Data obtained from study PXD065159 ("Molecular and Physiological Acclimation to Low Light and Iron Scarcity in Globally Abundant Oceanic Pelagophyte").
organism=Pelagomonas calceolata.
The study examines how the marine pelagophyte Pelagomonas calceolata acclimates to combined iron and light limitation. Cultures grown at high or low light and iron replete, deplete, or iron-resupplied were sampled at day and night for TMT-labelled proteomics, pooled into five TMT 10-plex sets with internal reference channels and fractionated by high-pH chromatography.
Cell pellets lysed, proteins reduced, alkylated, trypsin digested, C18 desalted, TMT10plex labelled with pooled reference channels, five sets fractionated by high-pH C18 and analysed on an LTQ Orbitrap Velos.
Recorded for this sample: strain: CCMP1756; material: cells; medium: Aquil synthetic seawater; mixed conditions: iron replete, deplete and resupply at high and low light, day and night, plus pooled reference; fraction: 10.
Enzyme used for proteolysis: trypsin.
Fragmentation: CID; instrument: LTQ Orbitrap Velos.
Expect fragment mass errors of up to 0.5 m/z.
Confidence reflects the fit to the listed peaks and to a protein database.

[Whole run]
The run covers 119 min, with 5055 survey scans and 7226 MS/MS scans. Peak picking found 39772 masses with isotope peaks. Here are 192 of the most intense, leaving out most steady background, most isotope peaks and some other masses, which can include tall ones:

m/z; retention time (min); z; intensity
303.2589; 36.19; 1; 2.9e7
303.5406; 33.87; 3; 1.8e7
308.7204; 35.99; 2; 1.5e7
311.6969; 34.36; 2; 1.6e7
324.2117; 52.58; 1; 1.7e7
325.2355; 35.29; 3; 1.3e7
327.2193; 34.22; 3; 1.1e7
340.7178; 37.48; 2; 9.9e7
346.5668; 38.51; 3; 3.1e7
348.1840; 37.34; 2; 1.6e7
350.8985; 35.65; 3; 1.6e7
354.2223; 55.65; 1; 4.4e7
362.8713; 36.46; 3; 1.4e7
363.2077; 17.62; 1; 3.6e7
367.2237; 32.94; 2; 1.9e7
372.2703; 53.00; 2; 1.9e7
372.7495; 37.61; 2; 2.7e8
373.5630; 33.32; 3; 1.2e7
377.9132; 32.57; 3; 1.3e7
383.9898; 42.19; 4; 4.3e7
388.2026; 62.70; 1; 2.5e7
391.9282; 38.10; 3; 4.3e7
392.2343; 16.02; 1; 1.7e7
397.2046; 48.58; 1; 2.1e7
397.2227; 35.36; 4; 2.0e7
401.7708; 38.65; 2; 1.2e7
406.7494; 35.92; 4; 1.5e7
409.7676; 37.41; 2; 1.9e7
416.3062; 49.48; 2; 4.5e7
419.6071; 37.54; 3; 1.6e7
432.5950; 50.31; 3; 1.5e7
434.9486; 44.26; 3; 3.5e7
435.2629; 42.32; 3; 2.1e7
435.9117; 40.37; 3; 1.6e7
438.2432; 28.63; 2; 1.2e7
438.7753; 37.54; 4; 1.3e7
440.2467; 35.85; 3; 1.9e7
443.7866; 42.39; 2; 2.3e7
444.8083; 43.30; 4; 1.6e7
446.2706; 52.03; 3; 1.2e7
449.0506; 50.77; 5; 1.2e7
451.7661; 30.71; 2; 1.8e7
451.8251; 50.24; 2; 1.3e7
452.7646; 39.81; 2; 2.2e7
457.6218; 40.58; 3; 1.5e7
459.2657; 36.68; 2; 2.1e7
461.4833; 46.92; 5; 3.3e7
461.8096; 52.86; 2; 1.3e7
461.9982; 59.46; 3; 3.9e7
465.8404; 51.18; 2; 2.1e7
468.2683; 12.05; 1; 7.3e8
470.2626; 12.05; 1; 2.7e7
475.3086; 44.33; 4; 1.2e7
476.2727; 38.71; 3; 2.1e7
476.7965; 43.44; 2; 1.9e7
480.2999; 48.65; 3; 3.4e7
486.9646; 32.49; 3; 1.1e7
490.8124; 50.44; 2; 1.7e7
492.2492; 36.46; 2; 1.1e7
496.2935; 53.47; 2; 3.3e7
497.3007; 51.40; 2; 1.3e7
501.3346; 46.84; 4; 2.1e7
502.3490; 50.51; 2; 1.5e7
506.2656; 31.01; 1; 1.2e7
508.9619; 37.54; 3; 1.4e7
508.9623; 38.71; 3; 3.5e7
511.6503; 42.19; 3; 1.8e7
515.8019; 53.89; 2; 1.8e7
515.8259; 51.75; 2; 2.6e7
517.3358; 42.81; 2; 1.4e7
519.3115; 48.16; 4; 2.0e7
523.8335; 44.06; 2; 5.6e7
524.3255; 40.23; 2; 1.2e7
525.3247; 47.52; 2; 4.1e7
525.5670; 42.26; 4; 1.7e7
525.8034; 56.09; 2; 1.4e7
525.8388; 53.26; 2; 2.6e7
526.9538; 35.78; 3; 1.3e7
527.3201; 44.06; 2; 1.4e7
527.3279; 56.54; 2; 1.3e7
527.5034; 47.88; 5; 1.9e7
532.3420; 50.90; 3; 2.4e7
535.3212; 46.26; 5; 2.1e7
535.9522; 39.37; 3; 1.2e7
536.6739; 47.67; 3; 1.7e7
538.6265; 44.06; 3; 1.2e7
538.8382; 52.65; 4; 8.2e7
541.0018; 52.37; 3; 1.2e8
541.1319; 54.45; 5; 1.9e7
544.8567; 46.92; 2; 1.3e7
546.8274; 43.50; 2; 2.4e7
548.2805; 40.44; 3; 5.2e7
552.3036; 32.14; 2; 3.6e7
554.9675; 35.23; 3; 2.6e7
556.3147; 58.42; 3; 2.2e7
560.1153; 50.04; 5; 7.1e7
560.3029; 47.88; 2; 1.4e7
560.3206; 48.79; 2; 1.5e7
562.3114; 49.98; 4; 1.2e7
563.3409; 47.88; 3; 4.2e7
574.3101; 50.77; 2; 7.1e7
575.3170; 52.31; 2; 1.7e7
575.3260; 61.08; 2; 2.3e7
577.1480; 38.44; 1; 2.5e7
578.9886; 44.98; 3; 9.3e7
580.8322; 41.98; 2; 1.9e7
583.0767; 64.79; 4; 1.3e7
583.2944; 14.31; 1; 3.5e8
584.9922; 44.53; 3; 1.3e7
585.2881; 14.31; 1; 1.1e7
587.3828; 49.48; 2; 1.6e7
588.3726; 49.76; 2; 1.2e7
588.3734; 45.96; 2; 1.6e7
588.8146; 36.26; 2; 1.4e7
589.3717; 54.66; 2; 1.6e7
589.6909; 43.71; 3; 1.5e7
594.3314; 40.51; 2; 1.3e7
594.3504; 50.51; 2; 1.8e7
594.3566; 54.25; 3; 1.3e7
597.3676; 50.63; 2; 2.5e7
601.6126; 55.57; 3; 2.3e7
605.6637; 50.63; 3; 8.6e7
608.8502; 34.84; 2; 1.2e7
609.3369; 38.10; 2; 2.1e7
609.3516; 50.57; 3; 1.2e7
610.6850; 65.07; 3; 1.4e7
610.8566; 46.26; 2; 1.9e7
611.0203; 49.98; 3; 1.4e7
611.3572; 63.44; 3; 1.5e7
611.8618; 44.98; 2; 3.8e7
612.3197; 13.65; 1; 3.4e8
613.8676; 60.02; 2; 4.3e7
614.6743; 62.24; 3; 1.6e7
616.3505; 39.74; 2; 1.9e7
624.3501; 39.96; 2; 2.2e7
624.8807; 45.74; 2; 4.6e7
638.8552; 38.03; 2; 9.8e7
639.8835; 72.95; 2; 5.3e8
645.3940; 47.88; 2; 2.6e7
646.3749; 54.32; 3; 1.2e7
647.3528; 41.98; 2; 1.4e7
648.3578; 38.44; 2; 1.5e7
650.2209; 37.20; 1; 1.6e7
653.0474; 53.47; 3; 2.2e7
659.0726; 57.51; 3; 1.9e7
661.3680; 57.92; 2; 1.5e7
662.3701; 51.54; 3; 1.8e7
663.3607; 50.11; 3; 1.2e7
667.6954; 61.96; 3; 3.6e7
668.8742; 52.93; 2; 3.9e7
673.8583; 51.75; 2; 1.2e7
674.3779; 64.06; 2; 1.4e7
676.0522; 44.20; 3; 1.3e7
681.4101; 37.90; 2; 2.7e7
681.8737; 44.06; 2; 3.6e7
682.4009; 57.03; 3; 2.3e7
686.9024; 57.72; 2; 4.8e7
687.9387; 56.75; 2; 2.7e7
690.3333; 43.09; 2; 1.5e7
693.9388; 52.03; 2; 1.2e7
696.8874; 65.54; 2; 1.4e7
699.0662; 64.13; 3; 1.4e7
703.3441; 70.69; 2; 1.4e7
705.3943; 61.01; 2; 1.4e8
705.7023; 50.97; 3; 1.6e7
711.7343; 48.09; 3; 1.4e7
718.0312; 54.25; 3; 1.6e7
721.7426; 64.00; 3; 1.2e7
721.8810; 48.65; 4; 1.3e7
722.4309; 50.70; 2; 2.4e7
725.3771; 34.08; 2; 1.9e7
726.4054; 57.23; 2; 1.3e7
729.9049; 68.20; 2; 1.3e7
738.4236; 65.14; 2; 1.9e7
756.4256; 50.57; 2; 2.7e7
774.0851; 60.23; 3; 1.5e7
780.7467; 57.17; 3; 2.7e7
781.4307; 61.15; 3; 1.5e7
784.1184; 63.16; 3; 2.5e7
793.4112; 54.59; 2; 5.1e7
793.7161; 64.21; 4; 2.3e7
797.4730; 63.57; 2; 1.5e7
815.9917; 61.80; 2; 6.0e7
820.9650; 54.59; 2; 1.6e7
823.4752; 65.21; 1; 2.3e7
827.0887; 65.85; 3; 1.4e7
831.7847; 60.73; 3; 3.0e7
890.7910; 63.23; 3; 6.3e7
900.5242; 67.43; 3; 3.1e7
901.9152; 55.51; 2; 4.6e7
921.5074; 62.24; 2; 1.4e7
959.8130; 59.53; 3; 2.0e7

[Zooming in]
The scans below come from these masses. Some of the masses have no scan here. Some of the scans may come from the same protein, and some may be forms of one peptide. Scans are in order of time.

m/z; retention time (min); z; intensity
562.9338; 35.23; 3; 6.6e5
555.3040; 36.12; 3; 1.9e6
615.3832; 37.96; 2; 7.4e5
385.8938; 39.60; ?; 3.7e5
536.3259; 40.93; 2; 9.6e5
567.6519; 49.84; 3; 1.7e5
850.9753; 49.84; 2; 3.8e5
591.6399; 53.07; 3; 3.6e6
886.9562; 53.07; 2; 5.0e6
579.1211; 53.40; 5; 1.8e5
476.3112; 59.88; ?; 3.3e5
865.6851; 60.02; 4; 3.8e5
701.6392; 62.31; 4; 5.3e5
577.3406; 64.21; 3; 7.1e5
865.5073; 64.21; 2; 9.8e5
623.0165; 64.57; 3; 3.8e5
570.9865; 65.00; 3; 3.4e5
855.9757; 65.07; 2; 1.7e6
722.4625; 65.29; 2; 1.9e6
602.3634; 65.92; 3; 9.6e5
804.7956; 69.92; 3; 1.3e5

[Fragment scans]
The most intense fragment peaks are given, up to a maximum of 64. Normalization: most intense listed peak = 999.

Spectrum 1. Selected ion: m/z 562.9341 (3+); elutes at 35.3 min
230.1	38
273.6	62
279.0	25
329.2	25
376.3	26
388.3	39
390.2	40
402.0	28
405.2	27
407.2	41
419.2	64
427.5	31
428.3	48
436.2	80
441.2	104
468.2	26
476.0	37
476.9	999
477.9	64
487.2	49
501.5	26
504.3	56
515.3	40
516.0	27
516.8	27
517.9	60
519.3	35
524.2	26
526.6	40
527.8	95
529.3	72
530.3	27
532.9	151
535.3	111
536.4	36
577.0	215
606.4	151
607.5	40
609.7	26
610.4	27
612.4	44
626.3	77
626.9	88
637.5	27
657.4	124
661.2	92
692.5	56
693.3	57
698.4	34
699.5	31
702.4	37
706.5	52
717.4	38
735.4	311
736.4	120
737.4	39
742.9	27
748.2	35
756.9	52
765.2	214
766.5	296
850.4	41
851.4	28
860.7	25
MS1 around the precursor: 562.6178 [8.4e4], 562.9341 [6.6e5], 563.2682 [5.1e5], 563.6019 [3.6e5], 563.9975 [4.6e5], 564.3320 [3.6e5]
Suggested sequence: [TMT6plex]-C[Carbamidomethyl]RQYDEAVC[Carbamidomethyl]TR, 99%
What each peak is:
b1: 390.2
y3: 436.2
b5^2+: 476.9
y4: 535.3
y4 M+1: 536.4
b7^2+: 577.0
y5: 606.4
y5 M+1: 607.5
b3-17: 657.4
y6: 735.4
y6 M+1: 736.4
y7: 850.4
y7 M+1: 851.4

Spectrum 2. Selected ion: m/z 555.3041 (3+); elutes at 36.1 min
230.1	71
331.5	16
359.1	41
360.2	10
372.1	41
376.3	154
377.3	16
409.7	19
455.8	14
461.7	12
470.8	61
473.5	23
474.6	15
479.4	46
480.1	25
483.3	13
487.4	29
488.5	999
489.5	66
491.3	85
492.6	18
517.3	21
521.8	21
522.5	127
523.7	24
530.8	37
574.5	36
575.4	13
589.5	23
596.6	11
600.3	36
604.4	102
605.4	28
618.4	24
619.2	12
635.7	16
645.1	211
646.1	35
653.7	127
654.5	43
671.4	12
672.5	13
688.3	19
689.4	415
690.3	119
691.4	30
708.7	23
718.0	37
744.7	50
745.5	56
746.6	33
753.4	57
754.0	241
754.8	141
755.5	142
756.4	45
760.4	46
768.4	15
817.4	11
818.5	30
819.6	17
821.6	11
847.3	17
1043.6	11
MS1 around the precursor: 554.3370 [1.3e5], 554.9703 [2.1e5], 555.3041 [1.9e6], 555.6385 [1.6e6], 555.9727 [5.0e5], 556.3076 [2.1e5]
Suggested sequence: [TMT6plex]-EQSDASGRLDK[TMT6plex], 99%
What each peak is:
b1: 359.1
b1 M+1: 360.2
y1: 376.3
y1 M+1: 377.3
b2: 487.4
y7^2+: 488.5
y2: 491.3
b8-18^2+: 521.8
b8-17^2+: 522.5
b8^2+: 530.8
b3: 574.5
b3 M+1: 575.4
y9^2+: 589.5
y3: 604.4
y3 M+1: 605.4
b10^2+: 645.1
y10^2+: 653.7
b4: 689.4
b4 M+1: 690.3

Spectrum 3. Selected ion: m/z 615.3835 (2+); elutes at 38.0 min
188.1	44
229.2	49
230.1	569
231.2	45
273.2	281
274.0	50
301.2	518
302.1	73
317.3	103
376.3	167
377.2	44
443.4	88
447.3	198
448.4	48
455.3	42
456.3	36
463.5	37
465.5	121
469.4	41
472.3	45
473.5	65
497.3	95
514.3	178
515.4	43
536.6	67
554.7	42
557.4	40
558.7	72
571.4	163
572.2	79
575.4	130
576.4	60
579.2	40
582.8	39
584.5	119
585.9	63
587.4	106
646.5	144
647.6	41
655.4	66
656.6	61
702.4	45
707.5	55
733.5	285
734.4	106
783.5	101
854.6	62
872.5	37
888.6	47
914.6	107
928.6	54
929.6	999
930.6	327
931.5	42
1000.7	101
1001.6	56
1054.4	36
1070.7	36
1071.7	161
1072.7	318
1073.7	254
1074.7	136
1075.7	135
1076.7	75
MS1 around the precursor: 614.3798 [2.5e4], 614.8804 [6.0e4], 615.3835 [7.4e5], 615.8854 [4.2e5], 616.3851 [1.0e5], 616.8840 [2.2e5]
Suggested sequence: [TMT6plex]-APVSAQAK[TMT6plex], 99%
What each peak is:
a1: 273.2
b1: 301.2
y1: 376.3
y1 M+1: 377.2
y2: 447.3
y2 M+1: 448.4
y7^2+: 465.5
a3: 469.4
b3: 497.3
y3-18: 557.4
y3: 575.4
y3 M+1: 576.4
b4: 584.5
y4: 646.5
y4 M+1: 647.6
b5: 655.4
y5: 733.5
y5 M+1: 734.4
b6: 783.5
b7: 854.6
y7: 929.6
y7 M+1: 930.6

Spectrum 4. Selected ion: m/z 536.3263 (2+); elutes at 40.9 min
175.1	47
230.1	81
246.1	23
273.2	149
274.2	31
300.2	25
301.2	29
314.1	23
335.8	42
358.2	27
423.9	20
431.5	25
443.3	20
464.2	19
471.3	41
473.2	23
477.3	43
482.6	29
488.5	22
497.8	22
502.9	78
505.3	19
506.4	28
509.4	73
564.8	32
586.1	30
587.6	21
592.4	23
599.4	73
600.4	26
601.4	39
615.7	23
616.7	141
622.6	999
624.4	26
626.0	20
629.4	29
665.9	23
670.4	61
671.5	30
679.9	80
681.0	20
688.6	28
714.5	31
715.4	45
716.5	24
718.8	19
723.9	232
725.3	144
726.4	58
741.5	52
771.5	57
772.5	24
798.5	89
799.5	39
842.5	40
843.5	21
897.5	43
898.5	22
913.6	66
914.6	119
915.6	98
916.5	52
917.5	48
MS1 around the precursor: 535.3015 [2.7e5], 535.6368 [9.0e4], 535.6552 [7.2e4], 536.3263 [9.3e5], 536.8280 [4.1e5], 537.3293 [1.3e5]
Suggested sequence: [TMT6plex]-AGLQAAGVR, 99%
What each peak is:
y1: 175.1
a1: 273.2
y2: 274.2
b1: 301.2
b2: 358.2
a3: 443.3
b3: 471.3
y5: 473.2
b4: 599.4
b4 M+1: 600.4
y6: 601.4
b5: 670.4
b5 M+1: 671.5
y7: 714.5
b6: 741.5
y8: 771.5
y8 M+1: 772.5
b7: 798.5
b7 M+1: 799.5
b8: 897.5
b8 M+1: 898.5

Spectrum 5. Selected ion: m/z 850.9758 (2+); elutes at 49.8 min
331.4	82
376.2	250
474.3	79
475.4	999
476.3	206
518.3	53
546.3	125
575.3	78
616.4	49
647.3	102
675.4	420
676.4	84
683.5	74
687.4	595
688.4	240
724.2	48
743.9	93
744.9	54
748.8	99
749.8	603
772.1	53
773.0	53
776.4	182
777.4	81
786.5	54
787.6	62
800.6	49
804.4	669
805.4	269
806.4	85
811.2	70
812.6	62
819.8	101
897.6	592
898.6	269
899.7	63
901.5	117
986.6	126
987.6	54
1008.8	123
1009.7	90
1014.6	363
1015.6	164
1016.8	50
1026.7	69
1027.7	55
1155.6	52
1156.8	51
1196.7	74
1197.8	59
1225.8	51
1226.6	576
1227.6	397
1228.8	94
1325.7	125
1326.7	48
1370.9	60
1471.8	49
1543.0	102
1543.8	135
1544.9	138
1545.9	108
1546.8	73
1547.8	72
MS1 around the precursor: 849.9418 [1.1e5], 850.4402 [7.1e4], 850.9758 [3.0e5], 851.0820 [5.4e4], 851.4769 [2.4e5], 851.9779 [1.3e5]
Suggested sequence: [TMT6plex]-TSQEEPLPDVK[TMT6plex], 99%
What each peak is:
b1: 331.4
y1: 376.2
y2: 475.4
y2 M+1: 476.3
a3: 518.3
b3: 546.3
a4: 647.3
b4: 675.4
b4 M+1: 676.4
y4: 687.4
y4 M+1: 688.4
a5: 776.4
b5-18: 786.5
y5: 800.6
b5: 804.4
b5 M+1: 805.4
y6: 897.6
y6 M+1: 898.6
b6: 901.5
a7: 986.6
b7: 1014.6
b7 M+1: 1015.6
y7: 1026.7
y7 M+1: 1027.7
y8: 1155.6
b9: 1226.6
b9 M+1: 1227.6
b10: 1325.7
b10 M+1: 1326.7
y10: 1370.9

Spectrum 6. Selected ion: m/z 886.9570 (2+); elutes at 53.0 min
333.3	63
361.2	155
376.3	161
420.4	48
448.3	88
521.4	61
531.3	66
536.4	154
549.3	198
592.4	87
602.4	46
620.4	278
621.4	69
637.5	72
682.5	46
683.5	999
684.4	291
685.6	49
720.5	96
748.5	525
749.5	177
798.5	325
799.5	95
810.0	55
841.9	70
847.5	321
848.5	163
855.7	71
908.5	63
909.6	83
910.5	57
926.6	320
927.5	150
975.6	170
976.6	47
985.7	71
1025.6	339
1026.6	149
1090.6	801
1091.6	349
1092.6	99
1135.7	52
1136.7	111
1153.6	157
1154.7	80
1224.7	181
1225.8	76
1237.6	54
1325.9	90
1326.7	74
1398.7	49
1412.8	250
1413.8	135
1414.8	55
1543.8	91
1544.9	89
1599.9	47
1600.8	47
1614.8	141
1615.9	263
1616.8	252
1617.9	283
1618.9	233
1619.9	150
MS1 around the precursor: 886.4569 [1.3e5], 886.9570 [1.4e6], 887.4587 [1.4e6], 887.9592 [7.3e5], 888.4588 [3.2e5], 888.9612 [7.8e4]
Suggested sequence: [TMT6plex]-MSTAQVQDFC[Carbamidomethyl]K[TMT6plex], 99%
What each peak is:
a1: 333.3
b1: 361.2
y1: 376.3
a2: 420.4
b2: 448.3
a3: 521.4
b3-18: 531.3
y2: 536.4
b3: 549.3
a4: 592.4
b4-18: 602.4
b4: 620.4
b4 M+1: 621.4
y3: 683.5
y3 M+1: 684.4
a5: 720.5
b5: 748.5
b5 M+1: 749.5
y4: 798.5
y4 M+1: 799.5
b6: 847.5
b6 M+1: 848.5
y5-18: 908.5
y5-17: 909.6
y5-17 M+1: 910.5
y5: 926.6
y5 M+1: 927.5
b7: 975.6
b7 M+1: 976.6
y6: 1025.6
y6 M+1: 1026.6
b8: 1090.6
b8 M+1: 1091.6
y7-18: 1135.7
y7-17: 1136.7
y7: 1153.6
y7 M+1: 1154.7
y8: 1224.7
y8 M+1: 1225.8
b9: 1237.6
y9: 1325.9
y9 M+1: 1326.7
y10: 1412.8
y10 M+1: 1413.8

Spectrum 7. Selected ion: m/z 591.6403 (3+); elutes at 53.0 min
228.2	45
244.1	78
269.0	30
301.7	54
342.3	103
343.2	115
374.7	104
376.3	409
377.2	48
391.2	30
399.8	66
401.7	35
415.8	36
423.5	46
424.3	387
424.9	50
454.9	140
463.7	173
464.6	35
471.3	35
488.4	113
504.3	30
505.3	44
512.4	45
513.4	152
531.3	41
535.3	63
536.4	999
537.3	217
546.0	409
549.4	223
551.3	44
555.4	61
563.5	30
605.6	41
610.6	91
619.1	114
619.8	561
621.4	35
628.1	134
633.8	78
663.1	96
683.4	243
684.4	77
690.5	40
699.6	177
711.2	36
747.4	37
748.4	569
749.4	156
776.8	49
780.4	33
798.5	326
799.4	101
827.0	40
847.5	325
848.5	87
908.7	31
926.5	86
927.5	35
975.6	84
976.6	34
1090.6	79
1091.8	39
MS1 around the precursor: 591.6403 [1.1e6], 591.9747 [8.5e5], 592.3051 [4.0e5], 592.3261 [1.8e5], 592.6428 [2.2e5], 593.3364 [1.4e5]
The same neutral mass as scan 6, in a different charge state and at about the same time. Recurring here: scan 6's b6, b7, b8, y1, y2, y3, y4 and y5.
Suggested sequence: [TMT6plex]-MSTAQVQDFC[Carbamidomethyl]K[TMT6plex], 99%
What each peak is:
y3^2+: 342.3
b5^2+: 374.7
y1: 376.3
y1 M+1: 377.2
y4^2+: 399.8
b6^2+: 424.3
y5-18^2+: 454.9
y5^2+: 463.7
b7^2+: 488.4
y6^2+: 513.4
b3-18: 531.3
y2: 536.4
y2 M+1: 537.3
b8^2+: 546.0
b3: 549.4
b9-18^2+: 610.6
y3: 683.4
y3 M+1: 684.4
b10^2+: 699.6
b5: 748.4
b5 M+1: 749.4
y4-18: 780.4
y4: 798.5
y4 M+1: 799.4
b6: 847.5
b6 M+1: 848.5
y5: 926.5
y5 M+1: 927.5
b7: 975.6
b7 M+1: 976.6
b8: 1090.6
b8 M+1: 1091.8

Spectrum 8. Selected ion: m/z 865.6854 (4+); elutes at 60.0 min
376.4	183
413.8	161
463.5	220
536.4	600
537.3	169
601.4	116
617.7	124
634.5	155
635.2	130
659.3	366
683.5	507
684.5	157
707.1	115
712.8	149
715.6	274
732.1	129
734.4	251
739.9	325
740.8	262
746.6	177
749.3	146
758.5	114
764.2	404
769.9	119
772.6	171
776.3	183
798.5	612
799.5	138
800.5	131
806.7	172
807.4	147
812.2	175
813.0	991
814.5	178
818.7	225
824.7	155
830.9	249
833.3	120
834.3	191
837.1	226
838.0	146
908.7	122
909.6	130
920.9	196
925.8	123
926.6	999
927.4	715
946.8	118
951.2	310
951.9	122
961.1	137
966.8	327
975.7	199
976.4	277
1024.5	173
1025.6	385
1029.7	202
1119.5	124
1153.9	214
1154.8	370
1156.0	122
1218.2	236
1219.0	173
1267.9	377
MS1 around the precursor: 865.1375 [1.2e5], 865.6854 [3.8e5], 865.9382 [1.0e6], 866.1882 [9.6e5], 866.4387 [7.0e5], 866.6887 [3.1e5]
Relative to scan 6, this peptide measures about 1686.81 Da heavier. Recurring here: that scan's y1, y2, y3, y4, y5 and y6.
Suggested sequence: [TMT6plex]-LGHC[Carbamidomethyl]EVFEDLNK[TMT6plex]M[Oxidation]STAQVQDFC[Carbamidomethyl]K[TMT6plex], 99%
What each peak is:
y1: 376.4
b5^2+: 413.8
b6^2+: 463.5
y2: 536.4
y2 M+1: 537.3
b8^2+: 601.4
b9^2+: 659.3
y3: 683.5
y3 M+1: 684.5
b10^2+ or y14^3+: 715.6
b11^2+: 772.6
y4: 798.5
y4 M+1: 799.5
y5: 926.6
b12^2+: 951.2
b13^2+: 1024.5
y6: 1025.6
b17^2+: 1218.2
b18^2+: 1267.9

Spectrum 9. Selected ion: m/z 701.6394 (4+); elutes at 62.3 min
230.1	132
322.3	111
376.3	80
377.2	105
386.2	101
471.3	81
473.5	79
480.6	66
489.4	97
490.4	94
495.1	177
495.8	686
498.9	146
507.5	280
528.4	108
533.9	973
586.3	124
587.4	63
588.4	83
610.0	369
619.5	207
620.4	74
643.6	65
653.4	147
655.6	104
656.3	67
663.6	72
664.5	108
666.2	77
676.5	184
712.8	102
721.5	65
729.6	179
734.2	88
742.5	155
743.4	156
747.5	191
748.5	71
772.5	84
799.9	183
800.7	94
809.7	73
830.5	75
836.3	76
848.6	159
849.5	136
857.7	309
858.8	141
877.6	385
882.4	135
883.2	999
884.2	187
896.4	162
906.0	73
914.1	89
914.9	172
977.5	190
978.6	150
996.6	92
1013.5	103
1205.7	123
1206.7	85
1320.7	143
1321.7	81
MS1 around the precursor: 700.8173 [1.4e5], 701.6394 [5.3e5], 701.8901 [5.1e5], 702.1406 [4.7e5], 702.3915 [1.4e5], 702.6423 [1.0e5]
Suggested sequence: [TMT6plex]-FLEGATELDDLK[TMT6plex]PGSEALQRR, 99%
What each peak is:
y5^2+: 322.3
b1: 377.2
y11^3+: 495.8
y9^2+: 507.5
y12^3+: 533.9
y14^3+: 610.0
b3: 619.5
b3 M+1: 620.4
y5: 643.6
b4: 676.5
y11^2+: 742.5
b5: 747.5
b5 M+1: 748.5
y6: 772.5
y12^2+: 799.9
b6-18: 830.5
b6 or y13-18^2+: 848.6
y13^2+: 857.7
b20^3+: 877.6
b12^2+: 896.4
y14^2+: 914.1
b7: 977.5
y9-17: 996.6
y9: 1013.5
b9: 1205.7
b9 M+1: 1206.7
b10: 1320.7
b10 M+1: 1321.7

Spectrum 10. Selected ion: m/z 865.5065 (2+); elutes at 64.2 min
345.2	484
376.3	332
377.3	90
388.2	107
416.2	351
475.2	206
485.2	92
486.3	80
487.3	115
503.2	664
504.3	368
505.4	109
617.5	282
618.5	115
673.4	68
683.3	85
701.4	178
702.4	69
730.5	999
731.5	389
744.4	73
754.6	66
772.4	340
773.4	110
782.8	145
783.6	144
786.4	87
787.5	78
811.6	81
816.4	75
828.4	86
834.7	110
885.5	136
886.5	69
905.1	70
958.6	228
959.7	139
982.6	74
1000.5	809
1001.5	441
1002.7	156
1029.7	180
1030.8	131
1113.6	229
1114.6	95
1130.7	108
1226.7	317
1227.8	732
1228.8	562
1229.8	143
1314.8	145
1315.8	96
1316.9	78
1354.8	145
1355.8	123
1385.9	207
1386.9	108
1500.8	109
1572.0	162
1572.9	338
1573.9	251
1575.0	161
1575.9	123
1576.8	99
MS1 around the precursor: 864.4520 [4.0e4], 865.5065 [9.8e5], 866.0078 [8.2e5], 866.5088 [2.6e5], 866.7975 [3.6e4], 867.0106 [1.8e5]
Suggested sequence: [TMT6plex]-DASPTALDLLQK[TMT6plex], 99%
What each peak is:
b1: 345.2
y1: 376.3
y1 M+1: 377.3
a2: 388.2
b2: 416.2
a3: 475.2
b3-18: 485.2
y2-17: 487.3
b3: 503.2
y3: 617.5
y3 M+1: 618.5
a5: 673.4
b5: 701.4
b5 M+1: 702.4
y4: 730.5
y4 M+1: 731.5
a6: 744.4
b6-18: 754.6
b6: 772.4
b6 M+1: 773.4
y5-17: 828.4
b7: 885.5
b7 M+1: 886.5
y6: 958.6
y6 M+1: 959.7
b8-18: 982.6
b8: 1000.5
b8 M+1: 1001.5
y7: 1029.7
y7 M+1: 1030.8
b9: 1113.6
b9 M+1: 1114.6
y8: 1130.7
b10: 1226.7
y9: 1227.8
y9 M+1: 1228.8
y10: 1314.8
y10 M+1: 1315.8
b11: 1354.8
b11 M+1: 1355.8
y11: 1385.9
y11 M+1: 1386.9

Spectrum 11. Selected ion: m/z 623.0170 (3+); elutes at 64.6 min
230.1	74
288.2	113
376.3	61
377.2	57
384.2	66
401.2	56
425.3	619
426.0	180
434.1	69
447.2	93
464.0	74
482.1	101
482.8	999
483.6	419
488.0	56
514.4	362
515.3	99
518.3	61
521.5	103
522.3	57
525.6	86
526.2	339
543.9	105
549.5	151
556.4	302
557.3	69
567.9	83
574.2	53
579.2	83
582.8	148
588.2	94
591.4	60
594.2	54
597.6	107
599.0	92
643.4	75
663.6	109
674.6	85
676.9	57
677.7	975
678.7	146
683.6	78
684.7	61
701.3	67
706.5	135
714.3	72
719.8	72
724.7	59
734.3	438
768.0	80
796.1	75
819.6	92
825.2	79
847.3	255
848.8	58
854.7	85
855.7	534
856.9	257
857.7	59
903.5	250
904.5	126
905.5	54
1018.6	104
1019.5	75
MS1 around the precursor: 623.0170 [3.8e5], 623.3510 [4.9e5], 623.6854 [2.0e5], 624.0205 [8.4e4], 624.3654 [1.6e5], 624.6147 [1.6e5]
Suggested sequence: [TMT6plex]-K[TMT6plex]FDDFLELPER, 95%
What each peak is:
y3-17: 384.2
y3: 401.2
b3^2+: 425.3
b4^2+: 482.8
y4: 514.4
y4 M+1: 515.3
b5^2+: 556.4
y5: 643.4
b7^2+: 677.7
a2: 706.5
b8^2+ or b2: 734.3
b10^2+: 847.3
y7: 903.5
y7 M+1: 904.5
y8: 1018.6
y8 M+1: 1019.5

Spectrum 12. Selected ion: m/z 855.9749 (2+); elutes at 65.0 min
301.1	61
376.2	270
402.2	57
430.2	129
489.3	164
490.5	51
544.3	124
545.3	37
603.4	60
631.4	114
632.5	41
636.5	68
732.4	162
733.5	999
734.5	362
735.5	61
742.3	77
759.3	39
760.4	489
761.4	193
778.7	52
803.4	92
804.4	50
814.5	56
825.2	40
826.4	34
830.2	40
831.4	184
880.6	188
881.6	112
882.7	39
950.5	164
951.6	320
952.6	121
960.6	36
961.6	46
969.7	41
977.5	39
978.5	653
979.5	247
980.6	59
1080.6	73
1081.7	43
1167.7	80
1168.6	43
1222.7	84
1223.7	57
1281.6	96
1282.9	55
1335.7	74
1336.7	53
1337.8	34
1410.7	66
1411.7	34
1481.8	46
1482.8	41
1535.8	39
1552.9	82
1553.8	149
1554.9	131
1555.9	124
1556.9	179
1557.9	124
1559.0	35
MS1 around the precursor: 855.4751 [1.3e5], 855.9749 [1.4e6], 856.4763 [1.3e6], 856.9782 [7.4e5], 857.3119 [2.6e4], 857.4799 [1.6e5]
Suggested sequence: [TMT6plex]-AENSEAFPFLK[TMT6plex], 99%
What each peak is:
b1: 301.1
y1: 376.2
a2: 402.2
b2: 430.2
y2: 489.3
y2 M+1: 490.5
b3: 544.3
b3 M+1: 545.3
a4: 603.4
b4: 631.4
b4 M+1: 632.5
y3: 636.5
a5: 732.4
y4: 733.5
y4 M+1: 734.5
b5-18: 742.3
b5: 760.4
b5 M+1: 761.4
a6: 803.4
b6: 831.4
y5: 880.6
y5 M+1: 881.6
a7: 950.5
y6: 951.6
y6 M+1: 952.6
b7: 978.5
b7 M+1: 979.5
y7: 1080.6
y7 M+1: 1081.7
y8: 1167.7
y8 M+1: 1168.6
b9: 1222.7
b9 M+1: 1223.7
y9: 1281.6
b10: 1335.7
b10 M+1: 1336.7
y10: 1410.7
y10 M+1: 1411.7

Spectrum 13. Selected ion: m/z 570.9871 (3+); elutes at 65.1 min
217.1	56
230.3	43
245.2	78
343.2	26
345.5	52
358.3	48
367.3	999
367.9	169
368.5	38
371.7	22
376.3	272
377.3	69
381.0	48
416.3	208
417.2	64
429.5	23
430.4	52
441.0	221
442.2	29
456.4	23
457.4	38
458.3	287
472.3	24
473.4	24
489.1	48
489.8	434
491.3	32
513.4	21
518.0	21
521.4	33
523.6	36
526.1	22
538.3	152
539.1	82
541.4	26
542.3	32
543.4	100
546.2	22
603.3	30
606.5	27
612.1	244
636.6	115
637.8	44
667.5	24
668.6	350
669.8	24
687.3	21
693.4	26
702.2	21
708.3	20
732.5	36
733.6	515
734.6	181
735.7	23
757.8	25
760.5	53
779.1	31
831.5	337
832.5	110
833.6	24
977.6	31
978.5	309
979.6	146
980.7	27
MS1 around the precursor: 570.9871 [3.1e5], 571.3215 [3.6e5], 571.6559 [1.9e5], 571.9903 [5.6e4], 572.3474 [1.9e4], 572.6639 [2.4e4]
The same neutral mass as scan 12, in a different charge state and at about the same time. Shared peaks include that scan's b2, b5, b6, b7, y1, y3 and y4.
Suggested sequence: [TMT6plex]-AENSEAFPFLK[TMT6plex], 99%
What each peak is:
y4^2+: 367.3
y1: 376.3
y1 M+1: 377.3
b6^2+: 416.3
b2: 430.4
y5^2+: 441.0
b7^2+: 489.8
b8^2+: 538.3
b9^2+: 612.1
y3: 636.6
y3 M+1: 637.8
b10^2+: 668.6
y4: 733.6
y4 M+1: 734.6
b5: 760.5
b6: 831.5
b6 M+1: 832.5
b7: 978.5
b7 M+1: 979.6

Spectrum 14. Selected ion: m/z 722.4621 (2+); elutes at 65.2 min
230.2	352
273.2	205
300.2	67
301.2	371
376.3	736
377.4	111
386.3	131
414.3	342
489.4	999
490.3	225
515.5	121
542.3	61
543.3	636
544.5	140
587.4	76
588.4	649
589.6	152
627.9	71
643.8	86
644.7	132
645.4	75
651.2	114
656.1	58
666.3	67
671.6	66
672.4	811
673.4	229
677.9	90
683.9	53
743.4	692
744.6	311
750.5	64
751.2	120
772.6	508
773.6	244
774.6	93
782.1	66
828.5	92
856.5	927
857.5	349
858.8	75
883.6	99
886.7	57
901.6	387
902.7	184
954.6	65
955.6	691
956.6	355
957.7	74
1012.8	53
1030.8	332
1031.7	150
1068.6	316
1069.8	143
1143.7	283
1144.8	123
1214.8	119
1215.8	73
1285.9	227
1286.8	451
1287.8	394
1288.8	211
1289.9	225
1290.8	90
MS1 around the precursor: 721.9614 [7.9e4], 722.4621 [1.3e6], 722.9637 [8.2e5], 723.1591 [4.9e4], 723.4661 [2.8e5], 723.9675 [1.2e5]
Suggested sequence: [TMT6plex]-ALEEALVLK[TMT6plex], 99%
What each peak is:
a1: 273.2
b1: 301.2
y1: 376.3
y1 M+1: 377.4
a2: 386.3
b2: 414.3
y2: 489.4
y2 M+1: 490.3
b3: 543.3
b3 M+1: 544.5
y3: 588.4
y3 M+1: 589.6
b4: 672.4
b4 M+1: 673.4
b5: 743.4
b5 M+1: 744.6
y5: 772.6
y5 M+1: 773.6
a6: 828.5
b6: 856.5
b6 M+1: 857.5
y6-18: 883.6
y6: 901.6
y6 M+1: 902.7
b7: 955.6
b7 M+1: 956.6
y7: 1030.8
y7 M+1: 1031.7
b8: 1068.6
y8: 1143.7
y8 M+1: 1144.8

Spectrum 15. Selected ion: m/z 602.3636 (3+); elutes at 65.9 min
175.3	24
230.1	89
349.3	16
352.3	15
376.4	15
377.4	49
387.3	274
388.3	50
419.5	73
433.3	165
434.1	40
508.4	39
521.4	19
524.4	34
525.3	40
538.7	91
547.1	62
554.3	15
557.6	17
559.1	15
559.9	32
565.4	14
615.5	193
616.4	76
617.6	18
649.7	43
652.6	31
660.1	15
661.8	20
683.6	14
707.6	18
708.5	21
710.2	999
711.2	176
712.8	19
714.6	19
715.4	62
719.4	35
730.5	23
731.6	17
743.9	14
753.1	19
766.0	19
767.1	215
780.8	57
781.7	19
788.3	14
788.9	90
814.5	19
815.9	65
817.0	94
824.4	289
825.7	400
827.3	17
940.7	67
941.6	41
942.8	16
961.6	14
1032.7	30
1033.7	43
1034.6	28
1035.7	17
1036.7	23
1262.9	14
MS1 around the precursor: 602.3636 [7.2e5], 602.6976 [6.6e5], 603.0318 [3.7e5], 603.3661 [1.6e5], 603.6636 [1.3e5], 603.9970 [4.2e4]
Suggested sequence: [TMT6plex]-FMK[TMT6plex]PLDIDLVR, 99%
What each peak is:
y1: 175.3
b1: 377.4
y3: 387.3
y3 M+1: 388.3
b3^2+: 433.3
b2: 508.4
b5^2+: 538.7
y5: 615.5
y5 M+1: 616.4
y9^2+: 649.7
b7^2+: 652.6
b8^2+: 710.2
y10^2+: 715.4
y6: 730.5
y7-18: 825.7
y8: 940.7
y8 M+1: 941.6

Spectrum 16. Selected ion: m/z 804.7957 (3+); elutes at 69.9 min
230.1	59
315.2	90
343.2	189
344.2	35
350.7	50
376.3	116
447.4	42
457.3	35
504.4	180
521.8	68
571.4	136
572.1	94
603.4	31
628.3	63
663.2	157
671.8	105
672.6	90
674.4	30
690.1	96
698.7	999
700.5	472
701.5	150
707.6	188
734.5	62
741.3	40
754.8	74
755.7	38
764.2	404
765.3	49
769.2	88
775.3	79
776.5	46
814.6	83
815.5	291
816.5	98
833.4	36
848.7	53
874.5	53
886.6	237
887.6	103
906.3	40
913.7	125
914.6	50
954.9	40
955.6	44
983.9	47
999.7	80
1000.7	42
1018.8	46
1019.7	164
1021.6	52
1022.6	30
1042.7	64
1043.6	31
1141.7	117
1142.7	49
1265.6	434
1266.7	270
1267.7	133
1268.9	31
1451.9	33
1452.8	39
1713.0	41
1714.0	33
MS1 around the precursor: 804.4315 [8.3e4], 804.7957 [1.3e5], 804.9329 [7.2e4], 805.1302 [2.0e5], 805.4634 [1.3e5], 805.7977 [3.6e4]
Suggested sequence: [TMT6plex]-LGSLDVVEVNSALADPVGAK[TMT6plex], 99%
What each peak is:
a1: 315.2
b1: 343.2
y5^2+: 350.7
y1: 376.3
y2: 447.4
y3: 504.4
y4: 603.4
b10^2+: 628.3
b11^2+: 671.8
b12-18^2+: 698.7
y5: 700.5
y5 M+1: 701.5
b12^2+: 707.6
b13^2+: 764.2
b6: 814.6
y6: 815.5
y6 M+1: 816.5
y7: 886.6
y7 M+1: 887.6
b7: 913.7
b7 M+1: 914.6
y8: 999.7
y8 M+1: 1000.7
b8: 1042.7
b8 M+1: 1043.6
b9: 1141.7
b9 M+1: 1142.7
b15: 1713.0
b15 M+1: 1714.0

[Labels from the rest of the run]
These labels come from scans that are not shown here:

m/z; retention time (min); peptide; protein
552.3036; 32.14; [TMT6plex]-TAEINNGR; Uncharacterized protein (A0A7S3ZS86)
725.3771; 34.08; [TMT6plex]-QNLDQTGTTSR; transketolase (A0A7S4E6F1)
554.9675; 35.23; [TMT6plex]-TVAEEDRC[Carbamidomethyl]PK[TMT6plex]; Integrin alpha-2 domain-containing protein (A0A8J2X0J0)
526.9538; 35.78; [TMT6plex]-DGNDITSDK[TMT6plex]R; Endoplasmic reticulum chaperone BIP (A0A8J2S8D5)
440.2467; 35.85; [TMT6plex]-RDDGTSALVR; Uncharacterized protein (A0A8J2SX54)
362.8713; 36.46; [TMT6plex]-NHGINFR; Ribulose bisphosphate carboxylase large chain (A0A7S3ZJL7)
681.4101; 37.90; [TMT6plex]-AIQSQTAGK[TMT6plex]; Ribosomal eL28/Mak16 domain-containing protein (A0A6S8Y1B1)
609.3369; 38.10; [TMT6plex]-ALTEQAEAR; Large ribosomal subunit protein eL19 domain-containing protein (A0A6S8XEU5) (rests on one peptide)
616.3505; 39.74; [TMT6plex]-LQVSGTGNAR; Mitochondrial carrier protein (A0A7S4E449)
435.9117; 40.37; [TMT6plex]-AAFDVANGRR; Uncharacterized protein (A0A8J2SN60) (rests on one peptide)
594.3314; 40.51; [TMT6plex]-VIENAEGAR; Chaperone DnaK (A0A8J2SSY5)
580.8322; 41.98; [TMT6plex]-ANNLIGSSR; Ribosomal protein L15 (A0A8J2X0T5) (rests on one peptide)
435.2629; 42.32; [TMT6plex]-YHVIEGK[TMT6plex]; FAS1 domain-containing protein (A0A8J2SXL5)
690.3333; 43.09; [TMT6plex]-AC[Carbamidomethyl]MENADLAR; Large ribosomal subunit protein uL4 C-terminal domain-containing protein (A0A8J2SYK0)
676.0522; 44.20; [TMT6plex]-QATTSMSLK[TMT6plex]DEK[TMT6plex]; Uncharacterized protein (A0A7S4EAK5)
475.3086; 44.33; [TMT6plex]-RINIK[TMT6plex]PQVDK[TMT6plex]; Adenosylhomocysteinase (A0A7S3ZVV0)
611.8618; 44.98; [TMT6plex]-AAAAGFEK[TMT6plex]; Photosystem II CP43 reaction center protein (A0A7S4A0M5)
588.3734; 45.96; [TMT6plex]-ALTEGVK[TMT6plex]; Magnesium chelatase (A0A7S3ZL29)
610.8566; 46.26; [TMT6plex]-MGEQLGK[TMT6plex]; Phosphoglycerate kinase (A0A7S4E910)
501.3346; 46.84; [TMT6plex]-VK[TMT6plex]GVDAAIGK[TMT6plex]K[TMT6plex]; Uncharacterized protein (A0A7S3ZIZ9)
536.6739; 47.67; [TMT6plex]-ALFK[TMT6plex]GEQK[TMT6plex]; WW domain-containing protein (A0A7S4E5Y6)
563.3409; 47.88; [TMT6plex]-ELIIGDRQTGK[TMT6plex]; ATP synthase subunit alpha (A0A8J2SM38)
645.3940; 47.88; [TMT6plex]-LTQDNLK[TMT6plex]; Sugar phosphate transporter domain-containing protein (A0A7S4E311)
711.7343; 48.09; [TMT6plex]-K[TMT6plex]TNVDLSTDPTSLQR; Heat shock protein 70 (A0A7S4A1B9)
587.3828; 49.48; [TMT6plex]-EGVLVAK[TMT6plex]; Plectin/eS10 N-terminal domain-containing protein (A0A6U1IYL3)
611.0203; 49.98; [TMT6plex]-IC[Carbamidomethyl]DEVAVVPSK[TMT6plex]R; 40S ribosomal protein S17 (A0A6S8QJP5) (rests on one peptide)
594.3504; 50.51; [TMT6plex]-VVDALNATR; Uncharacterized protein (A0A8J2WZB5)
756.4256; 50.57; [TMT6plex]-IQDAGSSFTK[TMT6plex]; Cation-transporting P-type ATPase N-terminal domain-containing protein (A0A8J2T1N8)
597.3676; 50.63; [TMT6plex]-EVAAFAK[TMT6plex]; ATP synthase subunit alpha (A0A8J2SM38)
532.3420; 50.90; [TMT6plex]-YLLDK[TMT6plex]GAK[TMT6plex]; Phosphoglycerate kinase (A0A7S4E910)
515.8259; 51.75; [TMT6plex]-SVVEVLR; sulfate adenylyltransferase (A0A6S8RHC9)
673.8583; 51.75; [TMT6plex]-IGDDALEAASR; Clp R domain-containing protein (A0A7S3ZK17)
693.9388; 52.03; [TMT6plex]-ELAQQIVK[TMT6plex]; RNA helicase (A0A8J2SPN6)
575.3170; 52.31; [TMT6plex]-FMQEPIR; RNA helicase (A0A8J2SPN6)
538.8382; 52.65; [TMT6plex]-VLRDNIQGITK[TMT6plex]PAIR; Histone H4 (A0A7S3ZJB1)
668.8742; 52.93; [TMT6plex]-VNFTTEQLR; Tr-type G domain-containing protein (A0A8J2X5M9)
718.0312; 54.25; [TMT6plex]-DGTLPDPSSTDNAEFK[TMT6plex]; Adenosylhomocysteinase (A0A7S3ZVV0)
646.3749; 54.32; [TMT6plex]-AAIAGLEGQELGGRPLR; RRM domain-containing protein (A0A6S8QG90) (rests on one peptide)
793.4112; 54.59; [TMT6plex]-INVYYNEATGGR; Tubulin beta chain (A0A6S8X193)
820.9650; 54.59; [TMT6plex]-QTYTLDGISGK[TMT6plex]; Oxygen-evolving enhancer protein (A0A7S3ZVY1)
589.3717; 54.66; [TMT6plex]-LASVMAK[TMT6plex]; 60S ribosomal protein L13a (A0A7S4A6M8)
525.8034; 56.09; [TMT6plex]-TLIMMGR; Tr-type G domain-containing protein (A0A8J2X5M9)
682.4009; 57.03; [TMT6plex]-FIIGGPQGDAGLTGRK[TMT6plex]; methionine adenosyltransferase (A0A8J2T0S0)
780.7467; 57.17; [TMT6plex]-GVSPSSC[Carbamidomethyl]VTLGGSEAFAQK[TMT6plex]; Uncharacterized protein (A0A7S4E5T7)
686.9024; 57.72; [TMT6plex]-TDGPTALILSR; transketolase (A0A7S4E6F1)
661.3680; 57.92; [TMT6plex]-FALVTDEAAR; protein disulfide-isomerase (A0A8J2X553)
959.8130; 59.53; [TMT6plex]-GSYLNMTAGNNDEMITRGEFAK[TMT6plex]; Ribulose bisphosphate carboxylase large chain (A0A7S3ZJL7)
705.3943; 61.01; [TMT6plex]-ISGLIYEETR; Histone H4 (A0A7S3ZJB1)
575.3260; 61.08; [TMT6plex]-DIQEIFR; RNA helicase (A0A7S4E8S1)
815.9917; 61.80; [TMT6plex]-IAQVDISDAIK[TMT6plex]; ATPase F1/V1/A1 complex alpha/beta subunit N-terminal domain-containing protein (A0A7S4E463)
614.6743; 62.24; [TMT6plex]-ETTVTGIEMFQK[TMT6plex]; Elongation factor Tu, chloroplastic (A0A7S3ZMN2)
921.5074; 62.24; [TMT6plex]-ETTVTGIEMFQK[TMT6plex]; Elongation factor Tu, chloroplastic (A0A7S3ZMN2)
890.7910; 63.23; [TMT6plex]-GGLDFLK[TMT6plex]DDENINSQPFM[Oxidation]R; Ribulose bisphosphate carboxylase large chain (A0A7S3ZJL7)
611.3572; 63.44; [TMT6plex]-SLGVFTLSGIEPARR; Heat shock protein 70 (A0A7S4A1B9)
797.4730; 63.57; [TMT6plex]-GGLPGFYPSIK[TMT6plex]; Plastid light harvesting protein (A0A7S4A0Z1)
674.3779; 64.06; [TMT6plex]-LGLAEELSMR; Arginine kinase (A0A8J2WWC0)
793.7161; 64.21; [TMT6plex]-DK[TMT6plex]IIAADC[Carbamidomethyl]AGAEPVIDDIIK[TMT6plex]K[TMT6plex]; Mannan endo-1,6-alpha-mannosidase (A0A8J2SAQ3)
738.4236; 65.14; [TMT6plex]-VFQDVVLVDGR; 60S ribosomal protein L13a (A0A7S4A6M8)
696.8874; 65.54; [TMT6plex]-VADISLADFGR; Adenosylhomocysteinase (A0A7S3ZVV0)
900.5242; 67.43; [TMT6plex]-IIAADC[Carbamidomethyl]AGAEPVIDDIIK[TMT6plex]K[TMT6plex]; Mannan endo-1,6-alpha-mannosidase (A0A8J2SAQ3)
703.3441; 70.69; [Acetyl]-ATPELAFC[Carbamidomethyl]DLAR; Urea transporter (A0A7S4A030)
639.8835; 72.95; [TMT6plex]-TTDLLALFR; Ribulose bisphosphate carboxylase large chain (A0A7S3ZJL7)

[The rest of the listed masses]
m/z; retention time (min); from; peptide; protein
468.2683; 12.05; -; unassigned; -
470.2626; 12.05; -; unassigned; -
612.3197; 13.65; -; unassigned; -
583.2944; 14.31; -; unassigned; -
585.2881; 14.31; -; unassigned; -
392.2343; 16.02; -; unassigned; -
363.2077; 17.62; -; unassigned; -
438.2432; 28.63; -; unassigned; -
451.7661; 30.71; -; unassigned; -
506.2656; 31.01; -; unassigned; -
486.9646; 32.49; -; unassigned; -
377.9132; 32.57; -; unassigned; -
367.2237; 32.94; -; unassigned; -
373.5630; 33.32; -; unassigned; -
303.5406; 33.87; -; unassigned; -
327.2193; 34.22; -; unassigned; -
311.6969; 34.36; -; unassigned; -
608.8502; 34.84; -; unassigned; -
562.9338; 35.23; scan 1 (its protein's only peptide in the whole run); [TMT6plex]-C[Carbamidomethyl]RQYDEAVC[Carbamidomethyl]TR; Uncharacterized protein (A0A7S3ZUE9) (rests on one peptide)
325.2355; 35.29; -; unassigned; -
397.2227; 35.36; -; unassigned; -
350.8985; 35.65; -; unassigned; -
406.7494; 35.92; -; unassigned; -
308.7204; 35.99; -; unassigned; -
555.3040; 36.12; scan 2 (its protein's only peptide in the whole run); [TMT6plex]-EQSDASGRLDK[TMT6plex]; Uncharacterized protein (A0A8J2SX75) (rests on one peptide)
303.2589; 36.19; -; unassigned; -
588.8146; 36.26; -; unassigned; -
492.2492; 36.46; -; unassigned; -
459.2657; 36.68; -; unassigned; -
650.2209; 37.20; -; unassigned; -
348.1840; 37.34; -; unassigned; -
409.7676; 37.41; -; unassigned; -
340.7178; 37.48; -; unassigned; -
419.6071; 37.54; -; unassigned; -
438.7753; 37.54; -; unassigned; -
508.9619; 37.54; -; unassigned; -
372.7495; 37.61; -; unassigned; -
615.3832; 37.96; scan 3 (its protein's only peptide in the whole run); [TMT6plex]-APVSAQAK[TMT6plex]; Chalcone isomerase domain-containing protein (A0A8J2X595) (rests on one peptide)
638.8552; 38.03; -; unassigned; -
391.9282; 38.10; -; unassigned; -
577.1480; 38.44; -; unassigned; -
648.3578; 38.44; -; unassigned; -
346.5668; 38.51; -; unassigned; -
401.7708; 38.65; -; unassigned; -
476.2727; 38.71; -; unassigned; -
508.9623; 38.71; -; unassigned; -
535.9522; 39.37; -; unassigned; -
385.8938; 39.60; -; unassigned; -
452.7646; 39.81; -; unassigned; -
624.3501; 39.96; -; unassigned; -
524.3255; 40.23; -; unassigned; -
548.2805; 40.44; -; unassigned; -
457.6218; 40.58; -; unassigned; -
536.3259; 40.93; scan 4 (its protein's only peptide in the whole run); [TMT6plex]-AGLQAAGVR; Uncharacterized protein (A0A8J2WYL9) (rests on one peptide)
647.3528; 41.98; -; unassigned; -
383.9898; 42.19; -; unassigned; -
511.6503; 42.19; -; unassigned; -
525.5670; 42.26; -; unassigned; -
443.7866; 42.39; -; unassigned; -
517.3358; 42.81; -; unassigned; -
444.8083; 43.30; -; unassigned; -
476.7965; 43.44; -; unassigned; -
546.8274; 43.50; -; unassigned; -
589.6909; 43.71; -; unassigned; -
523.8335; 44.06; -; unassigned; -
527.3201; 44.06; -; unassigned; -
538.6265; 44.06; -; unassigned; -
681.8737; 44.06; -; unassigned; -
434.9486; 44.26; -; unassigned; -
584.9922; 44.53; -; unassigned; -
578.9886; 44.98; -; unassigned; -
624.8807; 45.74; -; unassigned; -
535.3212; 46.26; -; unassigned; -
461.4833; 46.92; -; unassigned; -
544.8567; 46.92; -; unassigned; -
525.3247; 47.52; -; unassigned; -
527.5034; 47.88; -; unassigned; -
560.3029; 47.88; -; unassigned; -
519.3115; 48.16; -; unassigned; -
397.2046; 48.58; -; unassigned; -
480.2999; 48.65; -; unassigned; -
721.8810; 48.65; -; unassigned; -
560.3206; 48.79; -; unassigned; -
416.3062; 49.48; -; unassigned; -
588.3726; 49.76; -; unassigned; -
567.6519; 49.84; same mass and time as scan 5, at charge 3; [TMT6plex]-TSQEEPLPDVK[TMT6plex]; Histone deacetylase interacting domain-containing protein (A0A7S4E3R0)
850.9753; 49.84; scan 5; [TMT6plex]-TSQEEPLPDVK[TMT6plex]; Histone deacetylase interacting domain-containing protein (A0A7S4E3R0)
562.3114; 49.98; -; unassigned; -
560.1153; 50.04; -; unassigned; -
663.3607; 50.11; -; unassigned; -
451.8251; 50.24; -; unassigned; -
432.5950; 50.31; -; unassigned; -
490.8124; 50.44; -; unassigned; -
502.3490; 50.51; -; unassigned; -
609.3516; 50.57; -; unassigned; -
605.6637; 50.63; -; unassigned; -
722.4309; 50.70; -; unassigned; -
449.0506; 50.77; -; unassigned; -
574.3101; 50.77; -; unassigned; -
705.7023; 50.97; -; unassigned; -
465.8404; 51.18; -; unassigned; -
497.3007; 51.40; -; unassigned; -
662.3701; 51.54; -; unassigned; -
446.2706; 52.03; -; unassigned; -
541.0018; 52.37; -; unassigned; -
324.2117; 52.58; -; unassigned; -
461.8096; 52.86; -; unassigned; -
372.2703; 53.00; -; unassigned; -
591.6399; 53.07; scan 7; [TMT6plex]-MSTAQVQDFC[Carbamidomethyl]K[TMT6plex]; Apple domain-containing protein (A0A7S4A8E9)
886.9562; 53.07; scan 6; [TMT6plex]-MSTAQVQDFC[Carbamidomethyl]K[TMT6plex]; Apple domain-containing protein (A0A7S4A8E9)
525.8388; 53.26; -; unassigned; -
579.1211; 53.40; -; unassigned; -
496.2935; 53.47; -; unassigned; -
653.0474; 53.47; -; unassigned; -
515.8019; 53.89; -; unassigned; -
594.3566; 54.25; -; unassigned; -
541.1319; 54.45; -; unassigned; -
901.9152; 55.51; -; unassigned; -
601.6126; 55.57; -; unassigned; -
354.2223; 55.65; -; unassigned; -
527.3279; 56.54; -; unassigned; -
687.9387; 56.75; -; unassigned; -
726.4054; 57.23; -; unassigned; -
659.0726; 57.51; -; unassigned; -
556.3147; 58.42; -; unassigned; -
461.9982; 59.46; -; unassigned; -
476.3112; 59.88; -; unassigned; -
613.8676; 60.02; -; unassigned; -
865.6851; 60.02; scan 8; [TMT6plex]-LGHC[Carbamidomethyl]EVFEDLNK[TMT6plex]M[Oxidation]STAQVQDFC[Carbamidomethyl]K[TMT6plex]; Apple domain-containing protein (A0A7S4A8E9)
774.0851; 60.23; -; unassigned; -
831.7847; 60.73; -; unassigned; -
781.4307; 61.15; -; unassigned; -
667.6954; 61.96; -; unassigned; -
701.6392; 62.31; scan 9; [TMT6plex]-FLEGATELDDLK[TMT6plex]PGSEALQRR; Histone deacetylase interacting domain-containing protein (A0A7S4E3R0)
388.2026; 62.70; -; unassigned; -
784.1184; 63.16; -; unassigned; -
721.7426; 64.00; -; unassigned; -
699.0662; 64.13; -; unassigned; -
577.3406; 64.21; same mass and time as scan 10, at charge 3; [TMT6plex]-DASPTALDLLQK[TMT6plex]; Mitogen-activated protein kinase (A0A8J2WYE0)
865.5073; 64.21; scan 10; [TMT6plex]-DASPTALDLLQK[TMT6plex]; Mitogen-activated protein kinase (A0A8J2WYE0)
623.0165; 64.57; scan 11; [TMT6plex]-K[TMT6plex]FDDFLELPER; Bile salt export pump (A0A8J2X539)
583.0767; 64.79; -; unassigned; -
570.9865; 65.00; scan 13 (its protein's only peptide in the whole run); [TMT6plex]-AENSEAFPFLK[TMT6plex]; Uncharacterized protein (A0A7S4A0Y6) (rests on one peptide)
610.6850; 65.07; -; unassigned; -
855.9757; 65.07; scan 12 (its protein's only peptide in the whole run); [TMT6plex]-AENSEAFPFLK[TMT6plex]; Uncharacterized protein (A0A7S4A0Y6) (rests on one peptide)
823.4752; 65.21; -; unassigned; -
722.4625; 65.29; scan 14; [TMT6plex]-ALEEALVLK[TMT6plex]; Inorganic diphosphatase (A0A8J2S9I4)
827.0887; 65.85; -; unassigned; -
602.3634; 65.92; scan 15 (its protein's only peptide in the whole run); [TMT6plex]-FMK[TMT6plex]PLDIDLVR; 1-deoxy-D-xylulose-5-phosphate synthase (A0A8J2SUK2) (rests on one peptide)
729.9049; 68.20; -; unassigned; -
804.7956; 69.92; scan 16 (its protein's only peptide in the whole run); [TMT6plex]-LGSLDVVEVNSALADPVGAK[TMT6plex]; Arginase (A0A8J2T1W6) (rests on one peptide)

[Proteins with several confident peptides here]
- Scans 5 and 9: 2 peptides of Histone deacetylase interacting domain-containing protein (PCAL00307_LOCUS4119, A0A7S4E3R0). These scans cover residues 988-1008 and 1340-1350 of its 1575 residues.
- Scans 6, 7 and 8: 2 peptides of Apple domain-containing protein (PCAL00307_LOCUS22635, A0A7S4A8E9). These scans cover residues 69-91 of its 126 residues.